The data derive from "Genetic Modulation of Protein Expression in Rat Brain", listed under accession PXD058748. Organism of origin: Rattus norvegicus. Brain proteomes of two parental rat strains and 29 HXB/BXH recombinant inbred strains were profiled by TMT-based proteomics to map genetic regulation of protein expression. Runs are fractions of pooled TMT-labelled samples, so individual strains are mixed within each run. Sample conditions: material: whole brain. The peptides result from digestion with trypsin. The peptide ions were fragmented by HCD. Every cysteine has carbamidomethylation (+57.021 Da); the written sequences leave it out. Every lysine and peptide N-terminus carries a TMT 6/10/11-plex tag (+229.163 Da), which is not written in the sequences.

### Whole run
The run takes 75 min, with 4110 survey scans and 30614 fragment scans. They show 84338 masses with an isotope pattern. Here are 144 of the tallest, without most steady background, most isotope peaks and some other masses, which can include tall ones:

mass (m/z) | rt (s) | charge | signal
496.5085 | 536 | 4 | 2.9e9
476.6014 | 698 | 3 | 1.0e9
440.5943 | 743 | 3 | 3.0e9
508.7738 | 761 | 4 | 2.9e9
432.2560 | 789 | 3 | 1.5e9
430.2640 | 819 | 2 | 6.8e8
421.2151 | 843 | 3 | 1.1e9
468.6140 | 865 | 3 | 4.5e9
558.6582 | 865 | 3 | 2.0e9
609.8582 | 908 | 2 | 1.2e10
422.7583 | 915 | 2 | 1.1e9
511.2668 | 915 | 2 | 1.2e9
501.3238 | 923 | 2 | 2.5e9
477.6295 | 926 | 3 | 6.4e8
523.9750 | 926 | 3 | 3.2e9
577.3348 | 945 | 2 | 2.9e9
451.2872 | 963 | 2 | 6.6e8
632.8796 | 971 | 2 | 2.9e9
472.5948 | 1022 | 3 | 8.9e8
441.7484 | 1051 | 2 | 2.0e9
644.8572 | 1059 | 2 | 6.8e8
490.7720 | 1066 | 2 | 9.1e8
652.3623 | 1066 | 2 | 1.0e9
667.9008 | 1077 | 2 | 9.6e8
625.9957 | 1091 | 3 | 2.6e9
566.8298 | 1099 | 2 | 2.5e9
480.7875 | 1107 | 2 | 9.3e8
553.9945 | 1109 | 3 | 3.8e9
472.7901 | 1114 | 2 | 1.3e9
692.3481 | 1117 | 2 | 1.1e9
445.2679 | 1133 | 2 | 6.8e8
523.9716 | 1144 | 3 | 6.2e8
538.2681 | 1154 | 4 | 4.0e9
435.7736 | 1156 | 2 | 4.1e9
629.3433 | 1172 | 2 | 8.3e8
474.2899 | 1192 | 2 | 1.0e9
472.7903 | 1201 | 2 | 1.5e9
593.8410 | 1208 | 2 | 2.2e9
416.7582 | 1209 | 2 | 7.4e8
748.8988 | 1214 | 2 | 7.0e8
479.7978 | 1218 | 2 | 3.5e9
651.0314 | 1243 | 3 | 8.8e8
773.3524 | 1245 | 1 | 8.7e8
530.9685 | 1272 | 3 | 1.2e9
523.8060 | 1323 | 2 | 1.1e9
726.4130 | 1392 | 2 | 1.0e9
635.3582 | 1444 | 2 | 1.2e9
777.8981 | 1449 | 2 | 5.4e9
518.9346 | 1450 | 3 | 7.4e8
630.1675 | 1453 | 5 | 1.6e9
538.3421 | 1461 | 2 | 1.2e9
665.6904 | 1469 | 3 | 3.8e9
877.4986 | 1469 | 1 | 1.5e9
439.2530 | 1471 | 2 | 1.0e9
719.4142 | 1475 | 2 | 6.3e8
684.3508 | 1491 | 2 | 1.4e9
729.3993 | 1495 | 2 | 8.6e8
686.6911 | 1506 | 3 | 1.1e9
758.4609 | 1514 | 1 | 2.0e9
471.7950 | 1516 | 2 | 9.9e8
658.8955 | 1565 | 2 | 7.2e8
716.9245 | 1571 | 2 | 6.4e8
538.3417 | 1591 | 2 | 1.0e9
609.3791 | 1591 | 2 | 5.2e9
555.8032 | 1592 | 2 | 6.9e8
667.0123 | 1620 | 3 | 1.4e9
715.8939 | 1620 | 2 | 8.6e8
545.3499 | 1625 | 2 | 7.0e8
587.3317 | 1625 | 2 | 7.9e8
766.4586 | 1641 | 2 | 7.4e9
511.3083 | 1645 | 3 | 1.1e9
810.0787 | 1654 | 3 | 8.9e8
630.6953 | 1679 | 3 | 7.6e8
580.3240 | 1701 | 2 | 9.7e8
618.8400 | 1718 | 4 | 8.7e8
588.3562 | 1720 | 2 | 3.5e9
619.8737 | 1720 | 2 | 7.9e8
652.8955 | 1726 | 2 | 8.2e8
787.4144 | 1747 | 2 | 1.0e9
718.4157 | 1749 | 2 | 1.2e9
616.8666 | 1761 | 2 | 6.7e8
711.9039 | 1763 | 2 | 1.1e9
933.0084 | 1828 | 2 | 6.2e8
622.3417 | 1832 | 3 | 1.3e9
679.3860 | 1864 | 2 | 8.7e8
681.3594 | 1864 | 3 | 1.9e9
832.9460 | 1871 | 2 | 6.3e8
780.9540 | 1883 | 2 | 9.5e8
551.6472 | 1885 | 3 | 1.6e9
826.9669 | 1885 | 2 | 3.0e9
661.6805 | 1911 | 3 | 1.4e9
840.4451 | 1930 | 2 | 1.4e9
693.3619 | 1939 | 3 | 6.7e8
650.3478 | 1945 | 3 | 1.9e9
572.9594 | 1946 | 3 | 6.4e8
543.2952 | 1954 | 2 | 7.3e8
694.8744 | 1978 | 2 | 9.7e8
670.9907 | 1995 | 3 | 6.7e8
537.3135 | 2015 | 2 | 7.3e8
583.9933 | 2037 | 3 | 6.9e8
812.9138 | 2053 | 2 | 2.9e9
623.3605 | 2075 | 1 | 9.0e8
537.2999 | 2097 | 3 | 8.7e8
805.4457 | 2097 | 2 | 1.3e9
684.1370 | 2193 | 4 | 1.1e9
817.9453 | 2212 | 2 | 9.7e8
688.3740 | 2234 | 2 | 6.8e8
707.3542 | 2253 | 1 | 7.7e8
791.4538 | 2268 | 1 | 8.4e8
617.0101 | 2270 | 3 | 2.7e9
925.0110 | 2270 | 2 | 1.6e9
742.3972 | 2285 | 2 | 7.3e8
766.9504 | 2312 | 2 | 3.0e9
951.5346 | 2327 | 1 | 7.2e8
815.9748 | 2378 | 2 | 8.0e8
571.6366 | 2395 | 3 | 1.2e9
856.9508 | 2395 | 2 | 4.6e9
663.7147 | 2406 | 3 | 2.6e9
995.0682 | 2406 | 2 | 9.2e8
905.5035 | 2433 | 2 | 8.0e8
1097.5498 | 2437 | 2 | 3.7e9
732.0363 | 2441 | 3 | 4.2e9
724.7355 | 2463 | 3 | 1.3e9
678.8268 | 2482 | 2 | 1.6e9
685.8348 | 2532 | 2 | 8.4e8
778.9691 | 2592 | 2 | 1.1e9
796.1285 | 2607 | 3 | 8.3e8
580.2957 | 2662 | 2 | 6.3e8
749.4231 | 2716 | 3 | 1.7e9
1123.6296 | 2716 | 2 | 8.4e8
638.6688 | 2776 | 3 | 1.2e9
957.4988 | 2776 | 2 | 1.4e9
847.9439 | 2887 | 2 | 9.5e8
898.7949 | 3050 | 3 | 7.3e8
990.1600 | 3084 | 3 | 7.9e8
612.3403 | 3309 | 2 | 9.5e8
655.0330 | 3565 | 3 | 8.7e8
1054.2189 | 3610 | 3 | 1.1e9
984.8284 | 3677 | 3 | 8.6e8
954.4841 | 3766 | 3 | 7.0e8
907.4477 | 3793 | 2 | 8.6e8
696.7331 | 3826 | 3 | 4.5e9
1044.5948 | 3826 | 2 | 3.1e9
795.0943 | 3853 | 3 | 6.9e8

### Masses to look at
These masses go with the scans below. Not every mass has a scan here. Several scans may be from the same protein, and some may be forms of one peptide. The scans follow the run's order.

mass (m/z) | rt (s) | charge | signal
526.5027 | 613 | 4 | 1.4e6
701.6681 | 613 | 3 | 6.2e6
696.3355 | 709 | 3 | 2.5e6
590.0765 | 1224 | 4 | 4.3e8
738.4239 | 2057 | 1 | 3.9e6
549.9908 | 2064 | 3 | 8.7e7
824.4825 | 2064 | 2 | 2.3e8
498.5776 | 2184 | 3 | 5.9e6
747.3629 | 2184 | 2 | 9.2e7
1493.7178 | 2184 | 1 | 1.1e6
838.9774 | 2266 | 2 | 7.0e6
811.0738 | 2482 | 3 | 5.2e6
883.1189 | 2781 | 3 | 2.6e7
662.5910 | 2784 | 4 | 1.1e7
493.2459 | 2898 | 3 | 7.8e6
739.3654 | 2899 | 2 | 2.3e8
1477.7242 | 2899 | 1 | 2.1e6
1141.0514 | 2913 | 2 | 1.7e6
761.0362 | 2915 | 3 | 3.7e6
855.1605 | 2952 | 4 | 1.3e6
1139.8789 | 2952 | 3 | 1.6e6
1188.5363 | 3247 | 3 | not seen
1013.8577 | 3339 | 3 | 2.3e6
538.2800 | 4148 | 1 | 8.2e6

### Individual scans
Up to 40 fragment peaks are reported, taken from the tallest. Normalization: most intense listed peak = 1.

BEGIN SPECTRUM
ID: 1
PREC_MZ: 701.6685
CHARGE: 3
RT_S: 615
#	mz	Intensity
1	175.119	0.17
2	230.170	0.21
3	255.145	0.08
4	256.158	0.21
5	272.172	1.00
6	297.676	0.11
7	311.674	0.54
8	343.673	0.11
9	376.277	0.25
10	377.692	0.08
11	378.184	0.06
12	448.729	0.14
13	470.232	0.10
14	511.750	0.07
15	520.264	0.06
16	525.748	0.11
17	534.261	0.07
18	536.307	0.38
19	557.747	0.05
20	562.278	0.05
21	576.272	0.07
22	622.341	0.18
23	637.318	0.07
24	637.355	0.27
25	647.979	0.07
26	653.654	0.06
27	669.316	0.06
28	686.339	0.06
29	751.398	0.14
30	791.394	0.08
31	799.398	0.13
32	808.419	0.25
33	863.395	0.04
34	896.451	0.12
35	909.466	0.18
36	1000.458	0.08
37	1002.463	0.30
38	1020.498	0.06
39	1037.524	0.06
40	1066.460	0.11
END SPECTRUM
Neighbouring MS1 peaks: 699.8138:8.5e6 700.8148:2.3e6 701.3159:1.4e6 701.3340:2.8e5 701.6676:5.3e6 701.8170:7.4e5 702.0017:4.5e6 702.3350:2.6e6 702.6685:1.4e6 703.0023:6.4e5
Likeliest peptide: EM[Oxidation]PM[Oxidation]CRQTGNTCK
Confidence in the match: confident
Matched peaks:
y(1): 376.28
y(2): 536.31
y(3): 637.36
y(4): 751.40
y(5): 808.42
y(6): 909.47
y(7): 1037.52
b(6): 1066.46
y(5)-NH3: 791.39
y(7)-NH3: 1020.50
b(4)-CH4SO: 686.34
tag ion: 230.17

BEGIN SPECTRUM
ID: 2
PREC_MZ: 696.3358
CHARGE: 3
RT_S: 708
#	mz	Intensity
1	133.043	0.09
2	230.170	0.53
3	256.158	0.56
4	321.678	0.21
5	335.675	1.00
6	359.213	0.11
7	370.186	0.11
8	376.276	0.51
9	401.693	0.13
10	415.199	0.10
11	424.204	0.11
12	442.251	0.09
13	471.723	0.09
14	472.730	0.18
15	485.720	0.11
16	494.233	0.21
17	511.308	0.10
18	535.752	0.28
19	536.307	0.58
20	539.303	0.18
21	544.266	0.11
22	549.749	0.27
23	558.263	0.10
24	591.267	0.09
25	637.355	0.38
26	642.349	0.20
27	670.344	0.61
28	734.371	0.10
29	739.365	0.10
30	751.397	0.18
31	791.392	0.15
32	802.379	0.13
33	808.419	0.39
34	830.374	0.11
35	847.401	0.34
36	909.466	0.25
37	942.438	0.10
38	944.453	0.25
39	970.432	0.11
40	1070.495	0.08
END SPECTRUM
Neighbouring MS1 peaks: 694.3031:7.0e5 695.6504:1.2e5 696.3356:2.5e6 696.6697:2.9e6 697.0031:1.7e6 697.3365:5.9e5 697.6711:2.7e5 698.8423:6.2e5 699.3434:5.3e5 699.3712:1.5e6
Relative to scan 1, the neutral mass is about 16.00 Da lighter. Recurring here: scan 1's y(1), y(2), y(3), y(4), y(5) and y(6).
Likeliest peptide: EM[Oxidation]PMCRQTGNTCK
Confidence in the match: possible
Other candidates: EMPM[Oxidation]CRQTGNTCK - possible
Matched peaks (best match):
y(1): 376.28
y(2): 536.31
y(3): 637.36
y(4): 751.40
y(5): 808.42
y(6): 909.47
b(1): 359.21
y(4)-NH3: 734.37
b(2)-CH4SO: 442.25
b(3)-CH4SO: 539.30
b(4)-CH4SO: 670.34
b(5)-CH4SO: 830.37
imm. C(cam): 133.04
tag ion: 230.17

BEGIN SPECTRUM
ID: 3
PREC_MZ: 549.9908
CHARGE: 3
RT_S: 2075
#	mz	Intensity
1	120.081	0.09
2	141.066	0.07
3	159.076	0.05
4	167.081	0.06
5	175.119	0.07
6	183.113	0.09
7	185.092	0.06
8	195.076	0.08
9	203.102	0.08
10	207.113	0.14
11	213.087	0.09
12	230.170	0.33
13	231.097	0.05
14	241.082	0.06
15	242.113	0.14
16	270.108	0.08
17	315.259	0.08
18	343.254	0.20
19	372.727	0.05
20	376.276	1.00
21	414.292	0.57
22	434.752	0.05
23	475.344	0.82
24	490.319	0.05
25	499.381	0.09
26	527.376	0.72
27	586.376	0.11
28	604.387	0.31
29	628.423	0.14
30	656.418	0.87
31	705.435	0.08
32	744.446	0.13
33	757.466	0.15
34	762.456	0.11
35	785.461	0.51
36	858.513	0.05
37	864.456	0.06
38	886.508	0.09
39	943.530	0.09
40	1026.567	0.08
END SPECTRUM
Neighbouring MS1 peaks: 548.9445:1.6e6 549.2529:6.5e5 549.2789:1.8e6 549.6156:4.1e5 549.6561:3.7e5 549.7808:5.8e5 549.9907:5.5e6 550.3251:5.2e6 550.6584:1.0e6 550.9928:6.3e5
Likeliest peptide: LALEETGTEVK
Confidence in the match: confident
Matched peaks:
y(1): 376.28
y(2): 475.34
y(3): 604.39
y(4): 705.44
y(5): 762.46
b(1): 343.25
b(2): 414.29
b(3): 527.38
b(4): 656.42
b(5): 785.46
b(6): 886.51
b(7): 943.53
y(3)-H2O: 586.38
y(5)-H2O: 744.45
y(5)-H2O++: 372.73
b(8)-H2O: 1026.57
a(1): 315.26
a(3): 499.38
a(4): 628.42
a(5): 757.47
a(6): 858.51
int. TG-H2O: 141.07
int. TG: 159.08
int. ET-CO: 203.10
int. ET-H2O: 213.09
int. ET: 231.10
tag ion: 230.17

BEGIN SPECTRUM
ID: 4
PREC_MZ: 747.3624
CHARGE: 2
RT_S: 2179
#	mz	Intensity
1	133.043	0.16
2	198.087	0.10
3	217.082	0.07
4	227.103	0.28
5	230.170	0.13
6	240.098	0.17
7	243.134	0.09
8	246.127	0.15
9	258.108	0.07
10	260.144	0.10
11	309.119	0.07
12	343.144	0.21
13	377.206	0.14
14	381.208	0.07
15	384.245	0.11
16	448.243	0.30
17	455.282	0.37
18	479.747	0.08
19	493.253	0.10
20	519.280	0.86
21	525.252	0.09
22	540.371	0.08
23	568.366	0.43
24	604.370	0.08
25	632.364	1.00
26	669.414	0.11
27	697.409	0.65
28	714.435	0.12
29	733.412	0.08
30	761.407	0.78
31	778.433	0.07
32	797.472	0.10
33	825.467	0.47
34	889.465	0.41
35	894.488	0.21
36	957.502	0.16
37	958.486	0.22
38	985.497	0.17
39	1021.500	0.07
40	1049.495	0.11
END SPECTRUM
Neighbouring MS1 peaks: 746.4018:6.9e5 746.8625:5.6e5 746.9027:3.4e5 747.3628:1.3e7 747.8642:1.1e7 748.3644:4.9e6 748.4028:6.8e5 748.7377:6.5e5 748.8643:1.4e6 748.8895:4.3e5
Likeliest peptide: M[Oxidation]AALEQCLSEP
Confidence in the match: confident
Matched peaks:
b(1): 377.21
b(2): 448.24
b(3): 519.28
b(4): 632.36
b(5): 761.41
b(6): 889.47
b(7): 1049.50
y(2)-H2O: 227.10
b(2)-CH4SO: 384.25
b(3)-CH4SO: 455.28
b(4)-CH4SO: 568.37
b(5)-CH4SO: 697.41
b(6)-CH4SO: 825.47
b(7)-CH4SO: 985.50
a(4): 604.37
a(5): 733.41
a(7): 1021.50
int. SE: 217.08
int. EQ-H2O: 240.10
int. LE: 243.13
int. EQ: 258.11
imm. C(cam): 133.04
tag ion: 230.17

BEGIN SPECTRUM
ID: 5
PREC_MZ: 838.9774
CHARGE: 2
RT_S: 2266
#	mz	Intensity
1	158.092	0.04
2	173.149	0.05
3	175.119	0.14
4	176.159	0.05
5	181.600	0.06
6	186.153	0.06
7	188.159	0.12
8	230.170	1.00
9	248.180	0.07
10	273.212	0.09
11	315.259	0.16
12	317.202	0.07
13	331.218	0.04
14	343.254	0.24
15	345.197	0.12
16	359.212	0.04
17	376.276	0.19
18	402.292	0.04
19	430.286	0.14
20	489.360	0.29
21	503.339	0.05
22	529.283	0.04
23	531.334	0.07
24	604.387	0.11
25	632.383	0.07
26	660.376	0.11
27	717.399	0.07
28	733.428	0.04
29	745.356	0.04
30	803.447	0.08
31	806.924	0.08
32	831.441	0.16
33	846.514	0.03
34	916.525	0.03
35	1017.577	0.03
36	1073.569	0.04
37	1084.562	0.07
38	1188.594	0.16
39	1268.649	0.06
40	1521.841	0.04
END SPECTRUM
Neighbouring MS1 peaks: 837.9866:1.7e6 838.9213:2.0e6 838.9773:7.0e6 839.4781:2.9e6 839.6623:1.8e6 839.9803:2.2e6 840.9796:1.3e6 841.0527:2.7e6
Likeliest peptide: LSTEGNLEDLK
Confidence in the match: confident
Matched peaks:
y(1): 376.28
y(2): 489.36
y(3): 604.39
y(4): 733.43
y(5): 846.51
y(7): 1017.58
b(1): 343.25
b(2): 430.29
b(3): 531.33
b(4): 660.38
b(5): 717.40
b(6): 831.44
b(8): 1073.57
b(9): 1188.59
a(1): 315.26
a(2): 402.29
a(3): 503.34
a(4): 632.38
a(6): 803.45
tag ion: 230.17

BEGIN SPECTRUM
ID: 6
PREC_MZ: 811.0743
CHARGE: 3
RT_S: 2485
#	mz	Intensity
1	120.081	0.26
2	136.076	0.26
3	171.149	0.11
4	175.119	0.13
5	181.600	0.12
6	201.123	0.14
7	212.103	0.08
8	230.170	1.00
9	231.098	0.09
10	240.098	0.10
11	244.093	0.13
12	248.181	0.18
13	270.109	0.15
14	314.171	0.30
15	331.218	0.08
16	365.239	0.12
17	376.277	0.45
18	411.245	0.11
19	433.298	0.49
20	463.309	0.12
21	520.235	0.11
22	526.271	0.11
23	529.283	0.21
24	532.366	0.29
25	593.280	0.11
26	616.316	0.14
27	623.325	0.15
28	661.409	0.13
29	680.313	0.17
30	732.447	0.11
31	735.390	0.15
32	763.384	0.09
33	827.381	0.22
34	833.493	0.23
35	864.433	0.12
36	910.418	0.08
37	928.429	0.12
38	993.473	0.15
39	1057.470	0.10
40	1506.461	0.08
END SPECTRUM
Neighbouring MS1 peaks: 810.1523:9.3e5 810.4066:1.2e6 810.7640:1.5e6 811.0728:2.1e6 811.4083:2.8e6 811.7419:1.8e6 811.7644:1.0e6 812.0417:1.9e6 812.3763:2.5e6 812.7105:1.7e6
Likeliest peptide: M[Oxidation]TDSFTEQADQVTAEVGK
Confidence in the match: confident
Matched peaks:
y(1): 376.28
y(2): 433.30
y(3): 532.37
y(4): 661.41
y(5): 732.45
y(6): 833.49
b(3): 593.28
b(4): 680.31
b(5): 827.38
b(6): 928.43
b(7): 1057.47
b(3)-CH4SO: 529.28
b(4)-CH4SO: 616.32
b(5)-CH4SO: 763.38
b(6)-CH4SO: 864.43
b(6)-H2O: 910.42
b(7)-CH4SO: 993.47
imm. F: 120.08
tag ion: 230.17

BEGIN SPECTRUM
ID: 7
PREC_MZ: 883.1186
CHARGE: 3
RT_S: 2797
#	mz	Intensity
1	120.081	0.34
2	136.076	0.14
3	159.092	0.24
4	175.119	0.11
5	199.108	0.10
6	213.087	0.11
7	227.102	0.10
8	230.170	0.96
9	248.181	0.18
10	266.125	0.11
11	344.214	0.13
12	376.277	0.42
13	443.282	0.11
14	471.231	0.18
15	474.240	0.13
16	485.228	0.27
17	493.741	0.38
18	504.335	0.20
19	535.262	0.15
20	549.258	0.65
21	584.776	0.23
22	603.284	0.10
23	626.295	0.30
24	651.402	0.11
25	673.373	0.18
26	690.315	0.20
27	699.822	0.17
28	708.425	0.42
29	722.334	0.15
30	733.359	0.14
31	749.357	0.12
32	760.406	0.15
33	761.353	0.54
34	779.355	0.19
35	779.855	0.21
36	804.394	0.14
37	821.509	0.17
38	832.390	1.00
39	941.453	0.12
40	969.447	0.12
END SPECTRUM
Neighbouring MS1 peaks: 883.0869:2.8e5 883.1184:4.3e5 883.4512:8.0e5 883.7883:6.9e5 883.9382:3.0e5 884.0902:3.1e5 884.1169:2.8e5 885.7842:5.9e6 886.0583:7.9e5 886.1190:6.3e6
Likeliest peptide: EDESAAHQATEIEWLGFQK
Confidence in the match: confident
Matched peaks:
y(1): 376.28
y(2): 504.34
y(3): 651.40
y(4): 708.43
y(5): 821.51
b(2): 474.24
b(3): 603.28
b(4): 690.32
b(5): 761.35
b(6): 832.39
b(7): 969.45
b(7)++: 485.23
b(8)++: 549.26
b(9)++: 584.78
b(11)++: 699.82
b(10)-H2O++: 626.30
a(5): 733.36
a(6): 804.39
a(7): 941.45
int. HQ: 266.13
imm. F: 120.08
imm. W: 159.09
tag ion: 230.17

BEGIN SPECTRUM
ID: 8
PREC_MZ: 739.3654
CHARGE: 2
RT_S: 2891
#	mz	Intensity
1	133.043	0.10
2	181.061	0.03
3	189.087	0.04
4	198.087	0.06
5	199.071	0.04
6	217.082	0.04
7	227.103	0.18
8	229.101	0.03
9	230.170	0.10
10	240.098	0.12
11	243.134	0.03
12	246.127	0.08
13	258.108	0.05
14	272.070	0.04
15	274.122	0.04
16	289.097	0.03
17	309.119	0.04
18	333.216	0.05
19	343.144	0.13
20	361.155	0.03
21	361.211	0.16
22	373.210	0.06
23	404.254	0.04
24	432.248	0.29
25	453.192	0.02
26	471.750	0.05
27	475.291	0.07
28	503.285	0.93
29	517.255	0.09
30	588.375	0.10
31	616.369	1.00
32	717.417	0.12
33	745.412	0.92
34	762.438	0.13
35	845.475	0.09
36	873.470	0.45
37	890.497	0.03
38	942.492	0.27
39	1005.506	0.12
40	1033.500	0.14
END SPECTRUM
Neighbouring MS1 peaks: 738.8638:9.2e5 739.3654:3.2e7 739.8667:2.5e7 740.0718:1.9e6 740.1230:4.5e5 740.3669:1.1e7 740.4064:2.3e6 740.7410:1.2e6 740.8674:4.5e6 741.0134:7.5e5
Against scan 4, the neutral mass is about 15.99 Da lighter. Moved by the same mass: that scan's b(1) to 361.21, b(2) to 432.25, b(3) to 503.29, b(4) to 616.37, b(5) to 745.41.
Likeliest peptide: MAALEQCLSEP
Confidence in the match: confident
Matched peaks:
b(1): 361.21
b(2): 432.25
b(3): 503.29
b(4): 616.37
b(5): 745.41
b(6): 873.47
b(7): 1033.50
y(2)-H2O: 227.10
a(1): 333.22
a(2): 404.25
a(3): 475.29
a(4): 588.38
a(5): 717.42
a(6): 845.48
a(7): 1005.51
int. SE-CO: 189.09
int. SE-H2O: 199.07
int. SE: 217.08
int. EQ-H2O: 240.10
int. LE: 243.13
int. CL-CO: 246.13
int. EQ: 258.11
int. CL: 274.12
int. QC: 289.10
int. CLS-H2O: 343.14
int. CLS: 361.16
imm. C(cam): 133.04
tag ion: 230.17

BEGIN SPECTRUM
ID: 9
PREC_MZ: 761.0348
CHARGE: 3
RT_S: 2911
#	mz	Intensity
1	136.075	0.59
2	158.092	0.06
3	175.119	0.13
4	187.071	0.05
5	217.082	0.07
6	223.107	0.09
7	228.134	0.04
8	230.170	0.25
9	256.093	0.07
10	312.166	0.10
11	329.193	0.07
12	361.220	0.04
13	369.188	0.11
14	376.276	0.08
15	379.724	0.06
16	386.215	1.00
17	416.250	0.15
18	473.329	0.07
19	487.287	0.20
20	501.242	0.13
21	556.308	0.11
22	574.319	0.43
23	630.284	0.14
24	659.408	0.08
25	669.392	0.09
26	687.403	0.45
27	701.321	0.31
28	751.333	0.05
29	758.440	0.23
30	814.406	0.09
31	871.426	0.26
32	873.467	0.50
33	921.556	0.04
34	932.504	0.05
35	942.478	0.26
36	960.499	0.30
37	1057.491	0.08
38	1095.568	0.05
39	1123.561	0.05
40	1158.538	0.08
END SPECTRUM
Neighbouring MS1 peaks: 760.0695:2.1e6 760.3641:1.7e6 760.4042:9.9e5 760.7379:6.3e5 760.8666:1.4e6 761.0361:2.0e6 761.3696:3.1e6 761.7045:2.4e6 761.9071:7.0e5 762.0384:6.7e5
Likeliest peptide: WASLADSYTDAGLAEDGPGR
Confidence in the match: confident
Matched peaks:
y(1): 175.12
y(3): 329.19
y(4): 386.22
y(5): 501.24
y(6): 630.28
y(7): 701.32
y(8): 814.41
y(9): 871.43
y(11): 1057.49
y(12): 1158.54
b(1): 416.25
b(2): 487.29
b(3): 574.32
b(4): 687.40
b(5): 758.44
b(6): 873.47
b(7): 960.50
b(8): 1123.56
y(1)-NH3: 158.09
y(3)-NH3: 312.17
y(4)-NH3: 369.19
b(3)-H2O: 556.31
b(4)-H2O: 669.39
a(4): 659.41
a(7): 932.50
a(8): 1095.57
int. AD: 187.07
int. TD: 217.08
imm. Y: 136.08
tag ion: 230.17

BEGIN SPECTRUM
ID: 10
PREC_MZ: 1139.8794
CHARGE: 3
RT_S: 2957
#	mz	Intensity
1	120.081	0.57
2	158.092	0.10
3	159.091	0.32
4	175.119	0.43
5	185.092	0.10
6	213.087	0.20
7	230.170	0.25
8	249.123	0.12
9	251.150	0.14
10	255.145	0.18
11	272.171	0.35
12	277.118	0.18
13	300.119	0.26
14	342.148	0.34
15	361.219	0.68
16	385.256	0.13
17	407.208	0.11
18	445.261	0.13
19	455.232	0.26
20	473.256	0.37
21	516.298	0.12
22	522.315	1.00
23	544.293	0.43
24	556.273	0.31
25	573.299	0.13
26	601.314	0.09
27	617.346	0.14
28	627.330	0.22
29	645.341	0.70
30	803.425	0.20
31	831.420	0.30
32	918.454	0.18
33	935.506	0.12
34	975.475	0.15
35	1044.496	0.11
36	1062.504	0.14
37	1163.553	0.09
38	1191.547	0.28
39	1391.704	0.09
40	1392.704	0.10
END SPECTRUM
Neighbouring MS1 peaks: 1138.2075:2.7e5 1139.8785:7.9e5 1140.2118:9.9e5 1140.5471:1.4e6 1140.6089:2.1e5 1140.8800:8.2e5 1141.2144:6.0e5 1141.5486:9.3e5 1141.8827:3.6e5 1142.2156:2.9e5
Likeliest peptide: GGEATWSGSEFEISFPDSPGSQAQVDHLPR
Confidence in the match: probable
Matched peaks:
y(1): 175.12
y(2): 272.17
y(3): 385.26
y(4): 522.32
y(8): 935.51
y(13): 1391.70
b(3): 473.26
b(4): 544.29
b(5): 645.34
b(6): 831.42
b(7): 918.45
b(8): 975.48
b(9): 1062.50
b(10): 1191.55
y(1)-NH3: 158.09
y(2)-NH3: 255.15
b(5)-H2O: 627.33
b(9)-H2O: 1044.50
a(3): 445.26
a(4): 516.30
a(5): 617.35
a(6): 803.43
a(10): 1163.55
int. SP: 185.09
int. PD: 213.09
int. EF-CO: 249.12
int. HL: 251.15
int. EF: 277.12
int. PDS: 300.12
imm. F: 120.08
imm. W: 159.09
tag ion: 230.17
y(13) isotope: 1392.70

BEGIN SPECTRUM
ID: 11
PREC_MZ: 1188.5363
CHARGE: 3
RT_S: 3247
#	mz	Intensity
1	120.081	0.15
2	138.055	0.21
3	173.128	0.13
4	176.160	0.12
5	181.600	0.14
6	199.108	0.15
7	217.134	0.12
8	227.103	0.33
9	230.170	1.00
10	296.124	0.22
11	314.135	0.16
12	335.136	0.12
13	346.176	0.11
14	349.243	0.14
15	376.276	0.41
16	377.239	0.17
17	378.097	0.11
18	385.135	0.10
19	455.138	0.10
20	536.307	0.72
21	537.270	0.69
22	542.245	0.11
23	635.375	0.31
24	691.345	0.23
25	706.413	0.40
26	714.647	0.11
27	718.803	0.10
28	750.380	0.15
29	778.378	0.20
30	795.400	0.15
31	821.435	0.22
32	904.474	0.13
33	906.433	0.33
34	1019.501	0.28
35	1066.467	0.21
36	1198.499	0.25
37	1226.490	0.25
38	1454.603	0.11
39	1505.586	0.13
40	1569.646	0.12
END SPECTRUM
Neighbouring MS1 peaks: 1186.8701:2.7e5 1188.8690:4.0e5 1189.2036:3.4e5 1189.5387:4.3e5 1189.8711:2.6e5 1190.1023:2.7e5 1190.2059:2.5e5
Likeliest peptide: FCPGSQCCVEDGPESIDSIIDM[Oxidation]DAVCK
Confidence in the match: confident
Matched peaks:
y(1): 376.28
y(2): 536.31
y(3): 635.38
y(4): 706.41
y(5): 821.44
b(1): 377.24
b(2): 537.27
b(4): 691.35
b(5): 778.38
b(6): 906.43
b(7): 1066.47
b(8): 1226.49
b(10): 1454.60
b(11): 1569.65
y(6)-CH4SO: 904.47
y(7)-CH4SO: 1019.50
a(1): 349.24
a(5): 750.38
a(8): 1198.50
int. PE-CO: 199.11
int. PE: 227.10
int. PES-H2O: 296.12
int. PES: 314.14
int. DM[Oxidation]D: 378.10
int. PESID: 542.25
imm. F: 120.08
tag ion: 230.17

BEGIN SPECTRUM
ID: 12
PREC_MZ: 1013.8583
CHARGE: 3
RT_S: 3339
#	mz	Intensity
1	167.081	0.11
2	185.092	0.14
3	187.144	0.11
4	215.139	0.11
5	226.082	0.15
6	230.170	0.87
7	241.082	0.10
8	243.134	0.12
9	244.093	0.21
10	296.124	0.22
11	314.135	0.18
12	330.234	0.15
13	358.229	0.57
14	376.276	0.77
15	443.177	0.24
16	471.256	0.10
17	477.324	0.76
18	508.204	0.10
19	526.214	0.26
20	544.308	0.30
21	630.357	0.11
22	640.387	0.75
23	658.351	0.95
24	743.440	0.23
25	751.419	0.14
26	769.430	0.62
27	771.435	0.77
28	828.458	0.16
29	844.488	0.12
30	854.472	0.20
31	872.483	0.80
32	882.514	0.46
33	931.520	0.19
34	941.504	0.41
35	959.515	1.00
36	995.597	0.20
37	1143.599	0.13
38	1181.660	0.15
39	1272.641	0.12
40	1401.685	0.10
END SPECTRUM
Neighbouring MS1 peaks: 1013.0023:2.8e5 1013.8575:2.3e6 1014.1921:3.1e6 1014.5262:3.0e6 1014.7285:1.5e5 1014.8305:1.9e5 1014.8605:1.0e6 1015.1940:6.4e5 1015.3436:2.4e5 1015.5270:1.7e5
Likeliest peptide: QWNLTSPSEETLNEGELLEYTK
Confidence in the match: confident
Matched peaks:
y(1): 376.28
y(2): 477.32
y(3): 640.39
y(4): 769.43
y(5): 882.51
y(6): 995.60
y(8): 1181.66
b(1): 358.23
b(2): 544.31
b(3): 658.35
b(4): 771.44
b(5): 872.48
b(6): 959.52
b(8): 1143.60
b(9): 1272.64
b(10): 1401.69
y(4)-H2O: 751.42
b(5)-H2O: 854.47
b(6)-H2O: 941.50
a(1): 330.23
a(3): 630.36
a(4): 743.44
a(5): 844.49
a(6): 931.52
int. SP-H2O: 167.08
int. SP: 185.09
int. LT-CO: 187.14
int. LT: 215.14
int. NE-H2O: 226.08
int. EL: 243.13
int. NE: 244.09
int. PSE-H2O: 296.12
int. PSE: 314.14
int. PSEE: 443.18
tag ion: 230.17

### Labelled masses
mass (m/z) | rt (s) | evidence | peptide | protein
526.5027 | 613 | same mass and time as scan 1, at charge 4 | EM[Oxidation]PM[Oxidation]CRQTGNTCK | Syp
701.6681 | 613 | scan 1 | EM[Oxidation]PM[Oxidation]CRQTGNTCK | Syp
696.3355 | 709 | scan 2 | EM[Oxidation]PMCRQTGNTCK (site uncertain) | Syp
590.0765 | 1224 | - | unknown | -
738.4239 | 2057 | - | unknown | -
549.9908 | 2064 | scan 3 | LALEETGTEVK | Ncdn
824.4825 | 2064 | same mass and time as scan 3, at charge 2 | LALEETGTEVK | Ncdn
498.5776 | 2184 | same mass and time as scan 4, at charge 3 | M[Oxidation]AALEQCLSEP | Ncdn
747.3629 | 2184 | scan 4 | M[Oxidation]AALEQCLSEP | Ncdn
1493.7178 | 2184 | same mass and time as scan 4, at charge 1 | M[Oxidation]AALEQCLSEP | Ncdn
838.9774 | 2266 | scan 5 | LSTEGNLEDLK | Adgrl3
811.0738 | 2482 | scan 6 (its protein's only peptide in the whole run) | M[Oxidation]TDSFTEQADQVTAEVGK | Qdpr (rests on one peptide)
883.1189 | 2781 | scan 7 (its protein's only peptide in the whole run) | EDESAAHQATEIEWLGFQK | Ermn (rests on one peptide)
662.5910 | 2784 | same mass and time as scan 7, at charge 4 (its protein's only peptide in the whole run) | EDESAAHQATEIEWLGFQK | Ermn (rests on one peptide)
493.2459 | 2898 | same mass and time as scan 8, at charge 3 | MAALEQCLSEP | Ncdn
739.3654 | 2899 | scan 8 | MAALEQCLSEP | Ncdn
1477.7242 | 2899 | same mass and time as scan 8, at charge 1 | MAALEQCLSEP | Ncdn
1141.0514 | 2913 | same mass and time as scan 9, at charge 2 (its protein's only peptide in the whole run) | WASLADSYTDAGLAEDGPGR | Cep170b (rests on one peptide)
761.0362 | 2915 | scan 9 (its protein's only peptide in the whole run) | WASLADSYTDAGLAEDGPGR | Cep170b (rests on one peptide)
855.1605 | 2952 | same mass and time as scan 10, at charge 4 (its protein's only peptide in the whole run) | GGEATWSGSEFEISFPDSPGSQAQVDHLPR | Gorasp1 (rests on one peptide)
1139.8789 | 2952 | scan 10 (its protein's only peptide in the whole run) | GGEATWSGSEFEISFPDSPGSQAQVDHLPR | Gorasp1 (rests on one peptide)
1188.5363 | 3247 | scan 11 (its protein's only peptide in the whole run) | FCPGSQCCVEDGPESIDSIIDM[Oxidation]DAVCK | Pgpep1 (rests on one peptide)
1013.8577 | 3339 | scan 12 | QWNLTSPSEETLNEGELLEYTK | Camsap2
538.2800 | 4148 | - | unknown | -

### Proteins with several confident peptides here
- Scans 3, 4 and 8: 2 peptides of Neurochondrin (Ncdn, O35095). These scans cover residues 320-330 and 719-729 of its 729 residues.